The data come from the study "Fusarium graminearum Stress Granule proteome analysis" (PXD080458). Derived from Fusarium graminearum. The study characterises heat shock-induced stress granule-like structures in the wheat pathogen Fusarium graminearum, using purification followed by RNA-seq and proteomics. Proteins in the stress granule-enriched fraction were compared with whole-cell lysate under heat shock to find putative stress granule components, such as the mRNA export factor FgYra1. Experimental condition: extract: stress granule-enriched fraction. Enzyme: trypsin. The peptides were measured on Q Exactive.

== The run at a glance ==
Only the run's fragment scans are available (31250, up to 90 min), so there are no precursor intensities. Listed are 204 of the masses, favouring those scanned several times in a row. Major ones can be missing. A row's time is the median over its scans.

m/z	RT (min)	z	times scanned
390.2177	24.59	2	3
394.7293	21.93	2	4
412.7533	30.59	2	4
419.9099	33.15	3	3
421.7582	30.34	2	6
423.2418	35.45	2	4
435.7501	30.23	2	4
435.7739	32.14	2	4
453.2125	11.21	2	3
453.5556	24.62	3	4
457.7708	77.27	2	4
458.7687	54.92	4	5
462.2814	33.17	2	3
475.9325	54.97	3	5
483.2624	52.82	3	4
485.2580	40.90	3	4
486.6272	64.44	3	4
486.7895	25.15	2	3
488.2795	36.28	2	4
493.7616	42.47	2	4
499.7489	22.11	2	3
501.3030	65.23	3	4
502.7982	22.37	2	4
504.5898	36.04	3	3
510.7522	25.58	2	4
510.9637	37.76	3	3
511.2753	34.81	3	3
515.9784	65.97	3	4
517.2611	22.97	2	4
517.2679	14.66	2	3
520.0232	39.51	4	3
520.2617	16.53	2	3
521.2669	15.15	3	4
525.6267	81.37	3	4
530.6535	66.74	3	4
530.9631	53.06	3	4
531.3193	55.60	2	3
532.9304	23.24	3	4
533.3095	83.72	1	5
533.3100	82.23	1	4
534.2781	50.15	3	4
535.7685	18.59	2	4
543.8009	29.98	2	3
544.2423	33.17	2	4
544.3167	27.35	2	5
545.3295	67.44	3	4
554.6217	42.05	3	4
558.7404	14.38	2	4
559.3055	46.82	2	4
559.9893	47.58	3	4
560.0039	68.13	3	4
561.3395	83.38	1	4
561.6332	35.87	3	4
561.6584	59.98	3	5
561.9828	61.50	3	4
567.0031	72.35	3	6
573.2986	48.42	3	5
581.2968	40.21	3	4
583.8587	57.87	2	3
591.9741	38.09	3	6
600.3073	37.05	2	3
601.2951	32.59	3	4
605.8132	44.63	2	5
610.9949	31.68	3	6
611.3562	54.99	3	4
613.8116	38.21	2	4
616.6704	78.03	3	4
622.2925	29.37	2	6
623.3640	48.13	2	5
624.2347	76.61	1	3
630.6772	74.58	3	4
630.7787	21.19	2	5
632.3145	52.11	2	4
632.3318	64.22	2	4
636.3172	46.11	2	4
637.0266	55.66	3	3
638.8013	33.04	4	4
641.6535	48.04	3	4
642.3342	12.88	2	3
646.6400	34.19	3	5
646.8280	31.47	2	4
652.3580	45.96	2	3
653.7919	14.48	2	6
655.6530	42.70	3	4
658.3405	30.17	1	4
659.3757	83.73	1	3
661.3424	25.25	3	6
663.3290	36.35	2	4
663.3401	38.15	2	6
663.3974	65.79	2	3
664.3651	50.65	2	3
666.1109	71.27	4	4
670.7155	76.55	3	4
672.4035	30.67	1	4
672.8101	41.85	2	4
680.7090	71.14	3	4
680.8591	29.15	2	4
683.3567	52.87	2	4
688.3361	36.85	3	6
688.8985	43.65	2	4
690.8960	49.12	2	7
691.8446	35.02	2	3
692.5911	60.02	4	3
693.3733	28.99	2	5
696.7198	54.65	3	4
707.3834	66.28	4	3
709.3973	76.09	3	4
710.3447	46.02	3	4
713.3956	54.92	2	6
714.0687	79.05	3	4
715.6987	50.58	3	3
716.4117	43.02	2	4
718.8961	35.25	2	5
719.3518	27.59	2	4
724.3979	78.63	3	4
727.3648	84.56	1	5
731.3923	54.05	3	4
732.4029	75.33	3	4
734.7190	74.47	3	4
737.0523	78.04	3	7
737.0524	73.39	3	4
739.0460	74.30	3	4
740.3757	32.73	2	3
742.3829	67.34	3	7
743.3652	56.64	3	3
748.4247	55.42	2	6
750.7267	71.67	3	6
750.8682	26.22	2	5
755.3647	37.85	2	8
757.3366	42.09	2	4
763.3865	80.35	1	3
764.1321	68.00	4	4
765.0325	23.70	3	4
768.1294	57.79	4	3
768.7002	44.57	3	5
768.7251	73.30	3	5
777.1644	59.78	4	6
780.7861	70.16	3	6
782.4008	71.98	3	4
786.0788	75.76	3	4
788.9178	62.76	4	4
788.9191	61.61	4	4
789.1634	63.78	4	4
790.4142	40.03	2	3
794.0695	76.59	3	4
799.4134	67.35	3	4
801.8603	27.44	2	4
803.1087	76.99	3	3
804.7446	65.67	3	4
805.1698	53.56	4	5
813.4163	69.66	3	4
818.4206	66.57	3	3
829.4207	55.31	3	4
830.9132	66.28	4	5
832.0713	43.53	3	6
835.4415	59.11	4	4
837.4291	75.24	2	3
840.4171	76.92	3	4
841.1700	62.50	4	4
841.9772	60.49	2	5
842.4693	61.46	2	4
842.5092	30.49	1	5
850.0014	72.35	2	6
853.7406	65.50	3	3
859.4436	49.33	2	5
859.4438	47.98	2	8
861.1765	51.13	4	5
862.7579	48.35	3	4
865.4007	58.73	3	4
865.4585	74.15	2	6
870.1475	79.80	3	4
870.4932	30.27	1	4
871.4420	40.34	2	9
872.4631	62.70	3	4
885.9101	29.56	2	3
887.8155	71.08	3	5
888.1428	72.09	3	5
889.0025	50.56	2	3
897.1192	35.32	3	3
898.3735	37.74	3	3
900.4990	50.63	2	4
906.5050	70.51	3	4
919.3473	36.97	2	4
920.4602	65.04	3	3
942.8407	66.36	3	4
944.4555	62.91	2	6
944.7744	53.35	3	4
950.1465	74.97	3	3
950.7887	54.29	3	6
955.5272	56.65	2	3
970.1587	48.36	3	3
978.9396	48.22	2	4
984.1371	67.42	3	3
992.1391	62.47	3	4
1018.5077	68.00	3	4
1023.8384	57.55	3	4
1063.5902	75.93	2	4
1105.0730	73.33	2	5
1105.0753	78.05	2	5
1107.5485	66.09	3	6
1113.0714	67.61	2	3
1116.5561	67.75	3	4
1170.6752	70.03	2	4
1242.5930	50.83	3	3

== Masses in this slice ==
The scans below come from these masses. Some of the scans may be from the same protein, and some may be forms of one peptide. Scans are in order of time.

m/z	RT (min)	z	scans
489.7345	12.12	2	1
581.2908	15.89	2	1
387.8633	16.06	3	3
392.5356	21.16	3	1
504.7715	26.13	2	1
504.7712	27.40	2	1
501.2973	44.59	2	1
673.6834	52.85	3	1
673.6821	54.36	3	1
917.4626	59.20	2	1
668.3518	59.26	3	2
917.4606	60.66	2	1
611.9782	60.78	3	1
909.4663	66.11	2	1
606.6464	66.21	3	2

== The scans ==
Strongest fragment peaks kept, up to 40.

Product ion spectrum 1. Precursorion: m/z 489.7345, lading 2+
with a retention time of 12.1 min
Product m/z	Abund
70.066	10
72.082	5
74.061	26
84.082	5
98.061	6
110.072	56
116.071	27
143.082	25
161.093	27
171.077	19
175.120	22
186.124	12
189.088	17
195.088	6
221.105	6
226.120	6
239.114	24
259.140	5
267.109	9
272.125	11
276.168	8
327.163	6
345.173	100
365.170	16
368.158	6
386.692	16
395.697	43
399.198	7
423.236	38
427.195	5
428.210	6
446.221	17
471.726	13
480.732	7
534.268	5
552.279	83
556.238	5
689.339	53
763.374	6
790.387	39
Top hit: STTHEFTR
Match confidence: 99%
Alternative assignments: none in contention
Source protein: Isocitrate dehydrogenase [NAD] subunit 1, mitochondrial (FUG_LOCUS18700, A0A2H3GY98, Gibberella zeae)
Peak identities: 345.173 = y5++; 552.279 = y4; 110.072 = immonium H; 689.339 = y5; 395.697 = y6++; 790.387 = y6; 423.236 = y3; 161.093 = a2; 74.061 = immonium T; 239.114 = int(TH); 175.120 = y1; 171.077 = b2-H2O; 446.221 = y7++; 189.088 = b2; 386.692 = y6-H2O++; 272.125 = b3-H2O; 267.109 = int(HE); 276.168 = y2; 480.732 = precursor-H2O++; 399.198 = a4; 368.158 = int(THE); 221.105 = int(TH-H2O); 259.140 = y2-NH3; 534.268 = y4-H2O; 427.195 = b4; 556.238 = b5

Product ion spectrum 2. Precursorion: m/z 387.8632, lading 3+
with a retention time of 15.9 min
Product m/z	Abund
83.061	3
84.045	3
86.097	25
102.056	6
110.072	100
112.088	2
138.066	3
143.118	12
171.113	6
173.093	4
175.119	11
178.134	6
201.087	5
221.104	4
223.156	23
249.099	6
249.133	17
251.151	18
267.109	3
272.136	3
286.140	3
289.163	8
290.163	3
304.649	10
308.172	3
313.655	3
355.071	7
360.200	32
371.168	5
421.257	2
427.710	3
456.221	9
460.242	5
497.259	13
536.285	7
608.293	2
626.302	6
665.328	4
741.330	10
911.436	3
Top hit: HLGLDEHANR
Match confidence: 99%
Alternative assignments: none in contention
Source protein: Isocitrate dehydrogenase [NAD] subunit 1, mitochondrial (FUG_LOCUS18700, A0A2H3GY98, Gibberella zeae)
Peak identities: 110.072 = immonium H; 360.200 = y3; 86.097 = immonium L/I; 223.156 = a2; 251.151 = b2; 249.133 = y4++; 497.259 = y4; 143.118 = int(LG-CO); 175.119 = y1; 304.649 = y5-H2O++; 741.330 = y6; 456.221 = y8++; 289.163 = y2; 536.285 = b5; 102.056 = immonium E; 626.302 = y5; 171.113 = int(LG); 249.099 = int(EH-H2O); 371.168 = y6++; 665.328 = b6; 911.436 = y8; 272.136 = y2-NH3; 313.655 = y5++; 267.109 = int(EH); 84.045 = immonium E-H2O; 308.172 = b3; 290.163 = b3-H2O; 427.710 = y7++; 286.140 = int(GLD); 112.088 = immonium R-NH3; 421.257 = b4; 608.293 = y5-H2O

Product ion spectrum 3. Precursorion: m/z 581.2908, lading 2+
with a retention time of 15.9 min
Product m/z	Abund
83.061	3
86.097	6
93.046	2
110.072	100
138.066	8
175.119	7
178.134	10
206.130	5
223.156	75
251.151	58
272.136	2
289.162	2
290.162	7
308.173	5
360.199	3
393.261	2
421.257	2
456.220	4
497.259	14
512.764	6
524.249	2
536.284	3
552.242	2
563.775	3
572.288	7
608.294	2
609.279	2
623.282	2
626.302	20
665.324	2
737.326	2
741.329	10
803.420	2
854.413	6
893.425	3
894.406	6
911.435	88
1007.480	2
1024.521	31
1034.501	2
The same neutral mass as scan 2, in a different charge state and at about the same time. The peaks in common include scan 2's y1, y2, y3, y4, y5, y6, y8 and y8++.
Top hit: HLGLDEHANR
Match confidence: 99%
Alternative assignments: none in contention
Source protein: Isocitrate dehydrogenase [NAD] subunit 1, mitochondrial (FUG_LOCUS18700, A0A2H3GY98, Gibberella zeae)
Peak identities: 110.072 = immonium H; 911.435 = y8; 223.156 = a2; 251.151 = b2; 1024.521 = y9; 626.302 = y5; 497.259 = y4; 741.329 = y6; 175.119 = y1; 572.288 = precursor-H2O++; 290.162 = b3-H2O; 512.764 = y9++; 854.413 = y7; 894.406 = y8-NH3; 86.097 = immonium L/I; 308.173 = b3; 456.220 = y8++; 536.284 = b5; 360.199 = y3; 893.425 = y8-H2O; 609.279 = y5-NH3; 393.261 = a4; 289.162 = y2; 608.294 = y5-H2O; 665.324 = b6; 421.257 = b4; 272.136 = y2-NH3

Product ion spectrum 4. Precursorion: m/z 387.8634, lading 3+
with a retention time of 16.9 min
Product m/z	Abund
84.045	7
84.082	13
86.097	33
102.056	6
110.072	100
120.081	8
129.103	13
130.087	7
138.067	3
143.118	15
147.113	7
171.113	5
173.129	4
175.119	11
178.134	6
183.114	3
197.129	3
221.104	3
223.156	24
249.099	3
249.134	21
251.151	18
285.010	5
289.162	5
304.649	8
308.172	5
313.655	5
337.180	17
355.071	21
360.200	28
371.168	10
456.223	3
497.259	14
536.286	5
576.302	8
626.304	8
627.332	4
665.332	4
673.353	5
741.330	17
The same precursor as scan 2. The peaks in common include that scan's y3, y4, y4++, y5, y5++, y6, y6++ and y8++.
Top hit: HLGLDEHANR
Match confidence: 99%
Alternative assignments: none in contention
Source protein: Isocitrate dehydrogenase [NAD] subunit 1, mitochondrial (FUG_LOCUS18700, A0A2H3GY98, Gibberella zeae)
Peak identities: 110.072 = immonium H; 86.097 = immonium L/I; 360.200 = y3; 223.156 = a2; 249.134 = y4++; 251.151 = b2; 741.330 = y6; 143.118 = int(LG-CO); 497.259 = y4; 175.119 = y1; 371.168 = y6++; 626.304 = y5; 304.649 = y5-H2O++; 84.045 = immonium E-H2O; 102.056 = immonium E; 171.113 = int(LG); 289.162 = y2; 313.655 = y5++; 536.286 = b5; 308.172 = b3; 665.332 = b6; 456.223 = y8++

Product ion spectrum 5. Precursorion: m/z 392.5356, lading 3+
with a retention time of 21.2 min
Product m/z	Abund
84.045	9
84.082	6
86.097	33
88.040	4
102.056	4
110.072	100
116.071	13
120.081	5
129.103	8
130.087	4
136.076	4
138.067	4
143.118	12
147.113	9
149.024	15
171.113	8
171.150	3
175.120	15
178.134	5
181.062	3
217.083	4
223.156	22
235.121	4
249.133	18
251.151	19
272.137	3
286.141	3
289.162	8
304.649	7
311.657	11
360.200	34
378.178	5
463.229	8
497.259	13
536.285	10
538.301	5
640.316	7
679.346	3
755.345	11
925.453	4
Relative to scan 4, the neutral mass is about 14.02 Da heavier. Shared peaks include that scan's b2, b5, y1, y2, y3, y4 and y4++. Shifted by that mass, divided by the ion's charge: scan 4's b6 to 679.346, y5 to 640.316, y6 to 755.345, y6++ to 378.178, y8++ to 463.229.
Top hit: HLGLDE[Methyl]HANR
Match confidence: 90%
Alternative assignments: none in contention
Source protein: Isocitrate dehydrogenase [NAD] subunit 1, mitochondrial (FUG_LOCUS18700, A0A2H3GY98, Gibberella zeae)
Peak identities: 110.072 = immonium H; 360.200 = y3; 86.097 = immonium L/I; 223.156 = a2; 251.151 = b2; 249.133 = y4++; 175.120 = y1; 497.259 = y4; 143.118 = int(LG-CO); 755.345 = y6; 311.657 = y5-H2O++; 536.285 = b5; 463.229 = y8++; 171.113 = int(LG); 289.162 = y2; 640.316 = y5; 378.178 = y6++; 925.453 = y8; 88.040 = immonium D; 679.346 = b6; 272.137 = y2-NH3; 286.141 = int(GLD)

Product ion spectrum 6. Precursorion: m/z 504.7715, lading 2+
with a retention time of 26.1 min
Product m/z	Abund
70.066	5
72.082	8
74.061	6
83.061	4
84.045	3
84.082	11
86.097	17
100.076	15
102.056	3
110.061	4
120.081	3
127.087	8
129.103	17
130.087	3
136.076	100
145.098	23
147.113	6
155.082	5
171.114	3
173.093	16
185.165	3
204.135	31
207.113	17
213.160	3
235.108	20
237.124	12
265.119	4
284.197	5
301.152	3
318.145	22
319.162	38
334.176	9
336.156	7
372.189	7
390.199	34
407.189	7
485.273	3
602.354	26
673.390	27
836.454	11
Top hit: ATYAVIADGK
Match confidence: 99%
Alternative assignments: none in contention
Source protein: Isocitrate dehydrogenase [NAD] subunit 1, mitochondrial (FUG_LOCUS18700, A0A2H3GY98, Gibberella zeae)
Peak identities: 136.076 = immonium Y; 319.162 = y3; 390.199 = y4; 204.135 = y2; 673.390 = y7; 602.354 = y6; 145.098 = a2; 318.145 = b3-H2O; 235.108 = int(YA); 129.103 = y1-H2O; 86.097 = immonium L/I; 207.113 = int(YA-CO); 173.093 = b2; 237.124 = int(TY-CO); 836.454 = y8; 84.082 = immonium K-NH3; 334.176 = int(YAV); 72.082 = immonium V; 336.156 = b3; 372.189 = y4-H2O; 407.189 = b4; 147.113 = y1; 74.061 = immonium T; 284.197 = int(AVI); 155.082 = b2-H2O; 265.119 = int(TY); 301.152 = y3-H2O; 185.165 = int(VI-CO); 485.273 = y5-H2O; 171.114 = int(AV); 130.087 = y1-NH3; 213.160 = int(VI)

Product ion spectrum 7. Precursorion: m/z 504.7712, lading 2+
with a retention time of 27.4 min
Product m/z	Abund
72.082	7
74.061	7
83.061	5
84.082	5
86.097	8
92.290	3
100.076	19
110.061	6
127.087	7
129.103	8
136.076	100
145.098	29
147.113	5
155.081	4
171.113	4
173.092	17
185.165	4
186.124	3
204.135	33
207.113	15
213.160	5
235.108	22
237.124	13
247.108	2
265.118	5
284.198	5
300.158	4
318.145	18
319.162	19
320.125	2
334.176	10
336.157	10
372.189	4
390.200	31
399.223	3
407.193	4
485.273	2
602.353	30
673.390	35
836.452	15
The same precursor as scan 6. Shared peaks include that scan's b4, y1, y2, y3, y4, y6, y7 and y8.
Top hit: ATYAVIADGK
Match confidence: 99%
Alternative assignments: none in contention
Source protein: Isocitrate dehydrogenase [NAD] subunit 1, mitochondrial (FUG_LOCUS18700, A0A2H3GY98, Gibberella zeae)
Peak identities: 136.076 = immonium Y; 673.390 = y7; 204.135 = y2; 390.200 = y4; 602.353 = y6; 145.098 = a2; 235.108 = int(YA); 319.162 = y3; 318.145 = b3-H2O; 173.092 = b2; 207.113 = int(YA-CO); 836.452 = y8; 237.124 = int(TY-CO); 336.157 = b3; 334.176 = int(YAV); 86.097 = immonium L/I; 129.103 = y1-H2O; 74.061 = immonium T; 72.082 = immonium V; 265.118 = int(TY); 284.198 = int(AVI); 213.160 = int(VI); 84.082 = immonium K-NH3; 147.113 = y1; 407.193 = b4; 171.113 = int(AV); 155.081 = b2-H2O; 185.165 = int(VI-CO); 372.189 = y4-H2O; 300.158 = int(IAD); 186.124 = y2-H2O; 399.223 = int(VIAD); 485.273 = y5-H2O; 247.108 = int(TY-H2O)

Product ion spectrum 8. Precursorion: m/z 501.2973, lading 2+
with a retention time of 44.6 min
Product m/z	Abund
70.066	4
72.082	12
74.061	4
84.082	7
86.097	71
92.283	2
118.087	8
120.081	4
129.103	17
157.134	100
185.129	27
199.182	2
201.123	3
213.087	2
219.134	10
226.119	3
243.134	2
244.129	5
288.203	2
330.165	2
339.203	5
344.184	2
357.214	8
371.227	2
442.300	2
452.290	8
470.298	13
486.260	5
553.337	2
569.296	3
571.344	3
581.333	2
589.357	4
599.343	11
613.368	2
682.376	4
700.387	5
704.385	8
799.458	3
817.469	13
Top hit: AILDKLETV
Match confidence: 99%
Alternative assignments: none in contention
Source protein: Isocitrate dehydrogenase [NAD] subunit 1, mitochondrial (FUG_LOCUS18700, A0A2H3GY98, Gibberella zeae)
Peak identities: 157.134 = a2; 86.097 = immonium L/I; 185.129 = b2; 470.298 = int(ILDK); 817.469 = y7; 72.082 = immonium V; 219.134 = y2; 118.087 = y1; 704.385 = y6; 357.214 = int(LDK); 84.082 = immonium K-NH3; 486.260 = int(DKLE); 244.129 = int(DK); 74.061 = immonium T; 589.357 = y5; 201.123 = y2-H2O; 799.458 = y7-H2O; 571.344 = y5-H2O; 243.134 = int(LE); 330.165 = y3-H2O; 371.227 = int(KLE); 344.184 = y6-NH3++

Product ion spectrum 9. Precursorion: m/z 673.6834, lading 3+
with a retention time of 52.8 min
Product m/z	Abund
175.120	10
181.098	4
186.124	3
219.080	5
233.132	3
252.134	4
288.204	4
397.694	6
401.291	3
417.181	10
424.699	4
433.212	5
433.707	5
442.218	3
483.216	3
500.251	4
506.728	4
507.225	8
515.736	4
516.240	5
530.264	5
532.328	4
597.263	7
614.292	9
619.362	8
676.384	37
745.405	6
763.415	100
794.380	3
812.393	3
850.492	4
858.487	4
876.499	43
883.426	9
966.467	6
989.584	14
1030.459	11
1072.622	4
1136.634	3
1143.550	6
Top hit: GKDQANPTAM[Oxidation]LLSGSMLLR
Match confidence: 99%
Alternative assignments: none in contention
Source protein: Isocitrate dehydrogenase [NAD] subunit 1, mitochondrial (FUG_LOCUS18700, A0A2H3GY98, Gibberella zeae)
Peak identities: 763.415 = y7; 876.499 = y8; 676.384 = y6; 989.584 = y9; 1030.459 = b10; 175.120 = y1; 417.181 = int(PTAM[Oxidation]); 883.426 = b9; 614.292 = b6; 619.362 = y5; 507.225 = b10-NH3++; 597.263 = b6-NH3; 966.467 = b10-CH4SO; 1143.550 = b11; 745.405 = y7-H2O; 397.694 = b8-H2O++; 530.264 = int(PTAM[Oxidation]L); 219.080 = int(AM[Oxidation]); 433.707 = b9-NH3++; 433.212 = b9-H2O++; 500.251 = b5; 288.204 = y2; 532.328 = y4; 858.487 = y8-H2O; 1072.622 = y10-CH4SO; 515.736 = b10++; 506.728 = b10-H2O++; 186.124 = b2; 812.393 = b8; 401.291 = y3; 794.380 = b8-H2O; 442.218 = b9++

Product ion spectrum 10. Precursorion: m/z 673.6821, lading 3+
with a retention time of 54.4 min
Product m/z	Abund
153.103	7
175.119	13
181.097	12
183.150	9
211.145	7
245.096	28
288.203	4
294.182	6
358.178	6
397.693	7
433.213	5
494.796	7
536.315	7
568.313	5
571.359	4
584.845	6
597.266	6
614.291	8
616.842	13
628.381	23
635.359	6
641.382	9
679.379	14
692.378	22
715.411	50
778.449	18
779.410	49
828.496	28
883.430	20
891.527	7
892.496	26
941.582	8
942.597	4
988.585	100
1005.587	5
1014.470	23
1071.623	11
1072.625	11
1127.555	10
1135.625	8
Same precursor as scan 9, but 2 min later. A modification may sit on another residue here, which would move the fragments between the two sites. Shared peaks include that scan's b6, b9, y1 and y2.
Top hit: GKDQANPTAMLLSGSM[Oxidation]LLR
Match confidence: 99%
Alternative assignments: none in contention
Source protein: Isocitrate dehydrogenase [NAD] subunit 1, mitochondrial (FUG_LOCUS18700, A0A2H3GY98, Gibberella zeae)
Peak identities: 715.411 = y7-CH4SO; 779.410 = y7; 828.496 = y8-CH4SO; 892.496 = y8; 628.381 = y6-CH4SO; 1014.470 = b10; 692.378 = y6; 883.430 = b9; 175.119 = y1; 1072.625 = y10-CH4SO; 1127.555 = b11; 614.291 = b6; 941.582 = y9-CH4SO; 397.693 = b8-H2O++; 597.266 = b6-NH3; 635.359 = y5; 1005.587 = y9; 433.213 = b9-H2O++; 571.359 = y5-CH4SO; 288.203 = y2

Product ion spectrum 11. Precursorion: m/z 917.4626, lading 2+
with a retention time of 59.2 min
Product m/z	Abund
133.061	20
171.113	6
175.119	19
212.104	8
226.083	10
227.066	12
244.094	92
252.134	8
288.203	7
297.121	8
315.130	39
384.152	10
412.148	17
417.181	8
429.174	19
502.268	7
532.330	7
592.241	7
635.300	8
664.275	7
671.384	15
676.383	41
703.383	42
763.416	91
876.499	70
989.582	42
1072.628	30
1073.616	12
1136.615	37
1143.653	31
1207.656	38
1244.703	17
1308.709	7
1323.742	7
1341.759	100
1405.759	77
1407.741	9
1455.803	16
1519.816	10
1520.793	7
Against scan 10, this peptide measures about 185.11 Da lighter. Recurring here: that scan's y1 and y2. Shifted by that mass: that scan's b6 to 429.174 (b4 here).
Top hit: DQANPTAM[Oxidation]LLSGSMLLR
Match confidence: 99%
Alternative assignments: none in contention
Source protein: Isocitrate dehydrogenase [NAD] subunit 1, mitochondrial (FUG_LOCUS18700, A0A2H3GY98, Gibberella zeae)
Peak identities: 1341.759 = y13-CH4SO; 244.094 = b2; 763.416 = y7; 1405.759 = y13; 876.499 = y8; 703.383 = y13++; 989.582 = y9; 676.383 = y6; 315.130 = b3; 1207.656 = y11; 1136.615 = y10; 1143.653 = y11-CH4SO; 429.174 = b4; 175.119 = y1; 412.148 = b4-NH3; 1244.703 = y12-CH4SO; 1455.803 = y14-CH4SO; 671.384 = y13-CH4SO++; 227.066 = b2-NH3; 226.083 = b2-H2O; 417.181 = int(PTAM[Oxidation]); 297.121 = b3-H2O; 212.104 = int(NP); 1308.709 = y12; 288.203 = y2; 532.330 = y4

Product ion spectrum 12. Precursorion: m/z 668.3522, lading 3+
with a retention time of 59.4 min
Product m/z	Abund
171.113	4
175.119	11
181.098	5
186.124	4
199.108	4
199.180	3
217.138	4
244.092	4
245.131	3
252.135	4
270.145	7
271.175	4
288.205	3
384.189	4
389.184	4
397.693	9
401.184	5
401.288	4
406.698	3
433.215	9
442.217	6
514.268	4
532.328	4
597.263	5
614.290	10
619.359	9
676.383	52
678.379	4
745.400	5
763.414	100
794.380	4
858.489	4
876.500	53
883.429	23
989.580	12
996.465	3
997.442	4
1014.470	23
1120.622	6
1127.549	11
Compared with scan 10, this peptide measures about 15.99 Da lighter. Recurring here: scan 10's b6, b9, b10, b11, y1 and y2. Shifted by that mass: that scan's y5 to 619.359, y6 to 676.383, y7 to 763.414, y8 to 876.500, y9 to 989.580.
Top hit: GKDQANPTAMLLSGSMLLR
Match confidence: 99%
Alternative assignments: none in contention
Source protein: Isocitrate dehydrogenase [NAD] subunit 1, mitochondrial (FUG_LOCUS18700, A0A2H3GY98, Gibberella zeae)
Peak identities: 763.414 = y7; 876.500 = y8; 676.383 = y6; 883.429 = b9; 1014.470 = b10; 989.580 = y9; 1127.549 = b11; 175.119 = y1; 614.290 = b6; 619.359 = y5; 433.215 = b9-H2O++; 397.693 = b8-H2O++; 270.145 = int(PTA); 1120.622 = y10; 442.217 = b9++; 597.263 = b6-NH3; 181.098 = int(PT-H2O); 401.184 = int(PTAM); 745.400 = y7-H2O; 389.184 = int(GSML); 858.489 = y8-H2O; 217.138 = int(ML-CO); 532.328 = y4; 384.189 = int(ANPT); 794.380 = b8-H2O; 186.124 = b2; 271.175 = y2-NH3; 514.268 = int(PTAML); 252.135 = int(PTA-H2O); 997.442 = b10-NH3; 401.288 = y3; 171.113 = int(PT-CO); 244.092 = int(DQ); 199.108 = int(PT); 996.465 = b10-H2O; 406.698 = b8++; 288.205 = y2; 245.131 = int(ML)

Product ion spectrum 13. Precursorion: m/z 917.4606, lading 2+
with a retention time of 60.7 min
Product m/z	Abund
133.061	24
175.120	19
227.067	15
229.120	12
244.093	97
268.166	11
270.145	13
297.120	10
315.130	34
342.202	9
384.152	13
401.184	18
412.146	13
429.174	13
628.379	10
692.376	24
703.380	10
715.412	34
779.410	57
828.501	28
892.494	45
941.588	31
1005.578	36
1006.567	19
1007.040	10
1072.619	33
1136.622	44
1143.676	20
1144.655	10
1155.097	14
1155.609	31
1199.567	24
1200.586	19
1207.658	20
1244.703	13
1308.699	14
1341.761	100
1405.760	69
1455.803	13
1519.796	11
The same precursor as scan 11. A modification may sit on another residue here, which would move the fragments between the two sites. Shared peaks include scan 11's b3, b4, y1, y10, y11, y12, y13 and y13++.
Top hit: DQANPTAMLLSGSM[Oxidation]LLR
Match confidence: 99%
Alternative assignments: none in contention
Source protein: Isocitrate dehydrogenase [NAD] subunit 1, mitochondrial (FUG_LOCUS18700, A0A2H3GY98, Gibberella zeae)
Peak identities: 1341.761 = y13-CH4SO; 244.093 = b2; 1405.760 = y13; 779.410 = y7; 892.494 = y8; 1136.622 = y10; 1005.578 = y9; 715.412 = y7-CH4SO; 315.130 = b3; 1072.619 = y10-CH4SO; 828.501 = y8-CH4SO; 692.376 = y6; 1199.567 = b12; 1207.658 = y11; 175.120 = y1; 401.184 = int(PTAM); 227.067 = b2-NH3; 1308.699 = y12; 429.174 = b4; 1455.803 = y14-CH4SO; 412.146 = b4-NH3; 270.145 = int(PTA); 1244.703 = y12-CH4SO; 1519.796 = y14; 297.120 = b3-H2O; 703.380 = y13++; 628.379 = y6-CH4SO

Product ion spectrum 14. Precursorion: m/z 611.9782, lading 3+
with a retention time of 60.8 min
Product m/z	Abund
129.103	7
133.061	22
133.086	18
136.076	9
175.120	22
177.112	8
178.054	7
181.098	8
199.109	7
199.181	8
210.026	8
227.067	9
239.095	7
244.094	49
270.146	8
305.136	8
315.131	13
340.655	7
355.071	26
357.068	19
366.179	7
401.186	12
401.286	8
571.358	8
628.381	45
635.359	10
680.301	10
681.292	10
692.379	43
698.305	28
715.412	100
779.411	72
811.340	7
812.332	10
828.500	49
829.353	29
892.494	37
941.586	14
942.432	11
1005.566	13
The same neutral mass as scan 11, in a different charge state, but 2 min later. A modification may sit on another residue here, which would move the fragments between the two sites. Recurring here: scan 11's b2, b3 and y1.
Top hit: DQANPTAMLLSGSM[Oxidation]LLR
Match confidence: 99%
Alternative assignments: none in contention
Source protein: Isocitrate dehydrogenase [NAD] subunit 1, mitochondrial (FUG_LOCUS18700, A0A2H3GY98, Gibberella zeae)
Peak identities: 715.412 = y7-CH4SO; 779.411 = y7; 828.500 = y8-CH4SO; 244.094 = b2; 628.381 = y6-CH4SO; 692.379 = y6; 892.494 = y8; 829.353 = b8; 698.305 = b7; 175.120 = y1; 941.586 = y9-CH4SO; 1005.566 = y9; 315.131 = b3; 401.186 = int(PTAM); 942.432 = b9; 812.332 = b8-NH3; 680.301 = b7-H2O; 635.359 = y5; 681.292 = b7-NH3; 227.067 = b2-NH3; 571.358 = y5-CH4SO; 181.098 = int(PT-H2O); 270.146 = int(PTA); 401.286 = y3; 199.109 = int(PT); 811.340 = b8-H2O

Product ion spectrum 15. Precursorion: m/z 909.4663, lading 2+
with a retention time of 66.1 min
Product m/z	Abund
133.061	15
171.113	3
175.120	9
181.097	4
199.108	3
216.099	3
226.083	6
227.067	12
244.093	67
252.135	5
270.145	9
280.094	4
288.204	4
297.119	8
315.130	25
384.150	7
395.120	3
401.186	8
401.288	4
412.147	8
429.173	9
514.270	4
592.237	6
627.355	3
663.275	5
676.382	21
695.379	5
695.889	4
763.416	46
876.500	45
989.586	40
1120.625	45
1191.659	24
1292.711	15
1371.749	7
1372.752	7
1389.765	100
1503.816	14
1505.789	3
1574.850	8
Relative to scan 13, the neutral mass is about 15.99 Da lighter. Recurring here: that scan's b2, b3, b4 and y1. Moved by the same mass: scan 13's y6 to 676.382, y7 to 763.416, y8 to 876.500, y9 to 989.586, y10 to 1120.625.
Top hit: DQANPTAMLLSGSMLLR
Match confidence: 99%
Alternative assignments: none in contention
Source protein: Isocitrate dehydrogenase [NAD] subunit 1, mitochondrial (FUG_LOCUS18700, A0A2H3GY98, Gibberella zeae)
Peak identities: 1389.765 = y13; 244.093 = b2; 763.416 = y7; 876.500 = y8; 1120.625 = y10; 989.586 = y9; 315.130 = b3; 1191.659 = y11; 676.382 = y6; 1292.711 = y12; 1503.816 = y14; 227.067 = b2-NH3; 429.173 = b4; 175.120 = y1; 270.145 = int(PTA); 401.186 = int(PTAM); 297.119 = b3-H2O; 1574.850 = y15; 412.147 = b4-NH3; 1372.752 = y13-NH3; 1371.749 = y13-H2O; 226.083 = b2-H2O; 252.135 = int(PTA-H2O); 695.379 = y13++; 514.270 = int(PTAML); 401.288 = y3; 181.097 = int(PT-H2O); 288.204 = y2; 171.113 = int(PT-CO); 216.099 = a2; 627.355 = int(PTAMLL); 199.108 = int(PT)

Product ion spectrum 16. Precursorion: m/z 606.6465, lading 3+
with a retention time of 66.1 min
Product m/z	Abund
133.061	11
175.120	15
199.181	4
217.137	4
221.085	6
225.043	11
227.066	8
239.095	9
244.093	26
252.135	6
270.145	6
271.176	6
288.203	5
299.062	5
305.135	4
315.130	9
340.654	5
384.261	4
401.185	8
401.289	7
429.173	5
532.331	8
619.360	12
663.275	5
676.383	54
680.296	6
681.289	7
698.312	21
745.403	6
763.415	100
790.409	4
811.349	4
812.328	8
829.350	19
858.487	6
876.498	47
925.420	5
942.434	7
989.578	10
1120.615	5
The same neutral mass as scan 15, at another charge and at about the same time. Recurring here: that scan's y1, y2, y3, y6, y7, y8, y9 and y10.
Top hit: DQANPTAMLLSGSMLLR
Match confidence: 99%
Alternative assignments: none in contention
Source protein: Isocitrate dehydrogenase [NAD] subunit 1, mitochondrial (FUG_LOCUS18700, A0A2H3GY98, Gibberella zeae)
Peak identities: 763.415 = y7; 676.383 = y6; 876.498 = y8; 244.093 = b2; 698.312 = b7; 829.350 = b8; 175.120 = y1; 619.360 = y5; 989.578 = y9; 315.130 = b3; 532.331 = y4; 812.328 = b8-NH3; 227.066 = b2-NH3; 401.185 = int(PTAM); 401.289 = y3; 681.289 = b7-NH3; 942.434 = b9; 271.176 = y2-NH3; 858.487 = y8-H2O; 680.296 = b7-H2O; 270.145 = int(PTA); 252.135 = int(PTA-H2O); 745.403 = y7-H2O; 1120.615 = y10; 288.203 = y2; 429.173 = b4; 811.349 = b8-H2O; 384.261 = y3-NH3

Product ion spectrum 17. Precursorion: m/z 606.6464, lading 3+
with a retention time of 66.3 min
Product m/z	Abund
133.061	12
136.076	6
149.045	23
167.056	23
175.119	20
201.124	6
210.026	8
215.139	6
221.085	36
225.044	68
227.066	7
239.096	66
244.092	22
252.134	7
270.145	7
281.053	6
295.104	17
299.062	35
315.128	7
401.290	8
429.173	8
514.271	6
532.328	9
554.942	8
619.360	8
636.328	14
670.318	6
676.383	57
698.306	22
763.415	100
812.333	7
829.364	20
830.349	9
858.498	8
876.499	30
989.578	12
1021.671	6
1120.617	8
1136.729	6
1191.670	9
Same precursor as scan 16 and at about the same time. Shared peaks include scan 16's y3, y4, y5, y6, y7, y8, y9 and y10.
Top hit: DQANPTAMLLSGSMLLR
Match confidence: 99%
Alternative assignments: none in contention
Source protein: Isocitrate dehydrogenase [NAD] subunit 1, mitochondrial (FUG_LOCUS18700, A0A2H3GY98, Gibberella zeae)
Peak identities: 763.415 = y7; 676.383 = y6; 876.499 = y8; 244.092 = b2; 698.306 = b7; 175.119 = y1; 829.364 = b8; 989.578 = y9; 532.328 = y4; 1191.670 = y11; 429.173 = b4; 401.290 = y3; 619.360 = y5; 1120.617 = y10; 858.498 = y8-H2O; 812.333 = b8-NH3; 270.145 = int(PTA); 252.134 = int(PTA-H2O); 315.128 = b3; 227.066 = b2-NH3; 201.124 = int(LS); 514.271 = int(PTAML); 670.318 = a7

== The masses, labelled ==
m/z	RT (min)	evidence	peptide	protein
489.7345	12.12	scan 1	STTHEFTR	Isocitrate dehydrogenase [NAD] subunit 1, mitochondrial (A0A2H3GY98)
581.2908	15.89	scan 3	HLGLDEHANR	Isocitrate dehydrogenase [NAD] subunit 1, mitochondrial (A0A2H3GY98)
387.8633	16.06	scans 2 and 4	HLGLDEHANR	Isocitrate dehydrogenase [NAD] subunit 1, mitochondrial (A0A2H3GY98)
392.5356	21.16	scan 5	HLGLDE[Methyl]HANR	Isocitrate dehydrogenase [NAD] subunit 1, mitochondrial (A0A2H3GY98)
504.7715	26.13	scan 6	ATYAVIADGK	Isocitrate dehydrogenase [NAD] subunit 1, mitochondrial (A0A2H3GY98)
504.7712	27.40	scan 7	ATYAVIADGK	Isocitrate dehydrogenase [NAD] subunit 1, mitochondrial (A0A2H3GY98)
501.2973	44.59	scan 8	AILDKLETV	Isocitrate dehydrogenase [NAD] subunit 1, mitochondrial (A0A2H3GY98)
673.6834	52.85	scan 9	GKDQANPTAM[Oxidation]LLSGSMLLR	Isocitrate dehydrogenase [NAD] subunit 1, mitochondrial (A0A2H3GY98)
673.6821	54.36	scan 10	GKDQANPTAMLLSGSM[Oxidation]LLR	Isocitrate dehydrogenase [NAD] subunit 1, mitochondrial (A0A2H3GY98)
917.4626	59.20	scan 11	DQANPTAM[Oxidation]LLSGSMLLR	Isocitrate dehydrogenase [NAD] subunit 1, mitochondrial (A0A2H3GY98)
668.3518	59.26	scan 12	GKDQANPTAMLLSGSMLLR	Isocitrate dehydrogenase [NAD] subunit 1, mitochondrial (A0A2H3GY98)
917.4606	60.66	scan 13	DQANPTAMLLSGSM[Oxidation]LLR	Isocitrate dehydrogenase [NAD] subunit 1, mitochondrial (A0A2H3GY98)
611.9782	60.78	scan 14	DQANPTAMLLSGSM[Oxidation]LLR	Isocitrate dehydrogenase [NAD] subunit 1, mitochondrial (A0A2H3GY98)
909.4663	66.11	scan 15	DQANPTAMLLSGSMLLR	Isocitrate dehydrogenase [NAD] subunit 1, mitochondrial (A0A2H3GY98)
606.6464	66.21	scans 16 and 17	DQANPTAMLLSGSMLLR	Isocitrate dehydrogenase [NAD] subunit 1, mitochondrial (A0A2H3GY98)

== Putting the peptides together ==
- Scans 1, 2, 3, 4, 5, 6, 7, 8, 9, 10, 11, 12, 13, 14, 15, 16 and 17: 6 peptides of Isocitrate dehydrogenase [NAD] subunit 1, mitochondrial (FUG_LOCUS18700, A0A2H3GY98, Gibberella zeae). These scans cover residues 311-339, 343-352 and 362-378 of its 378 residues.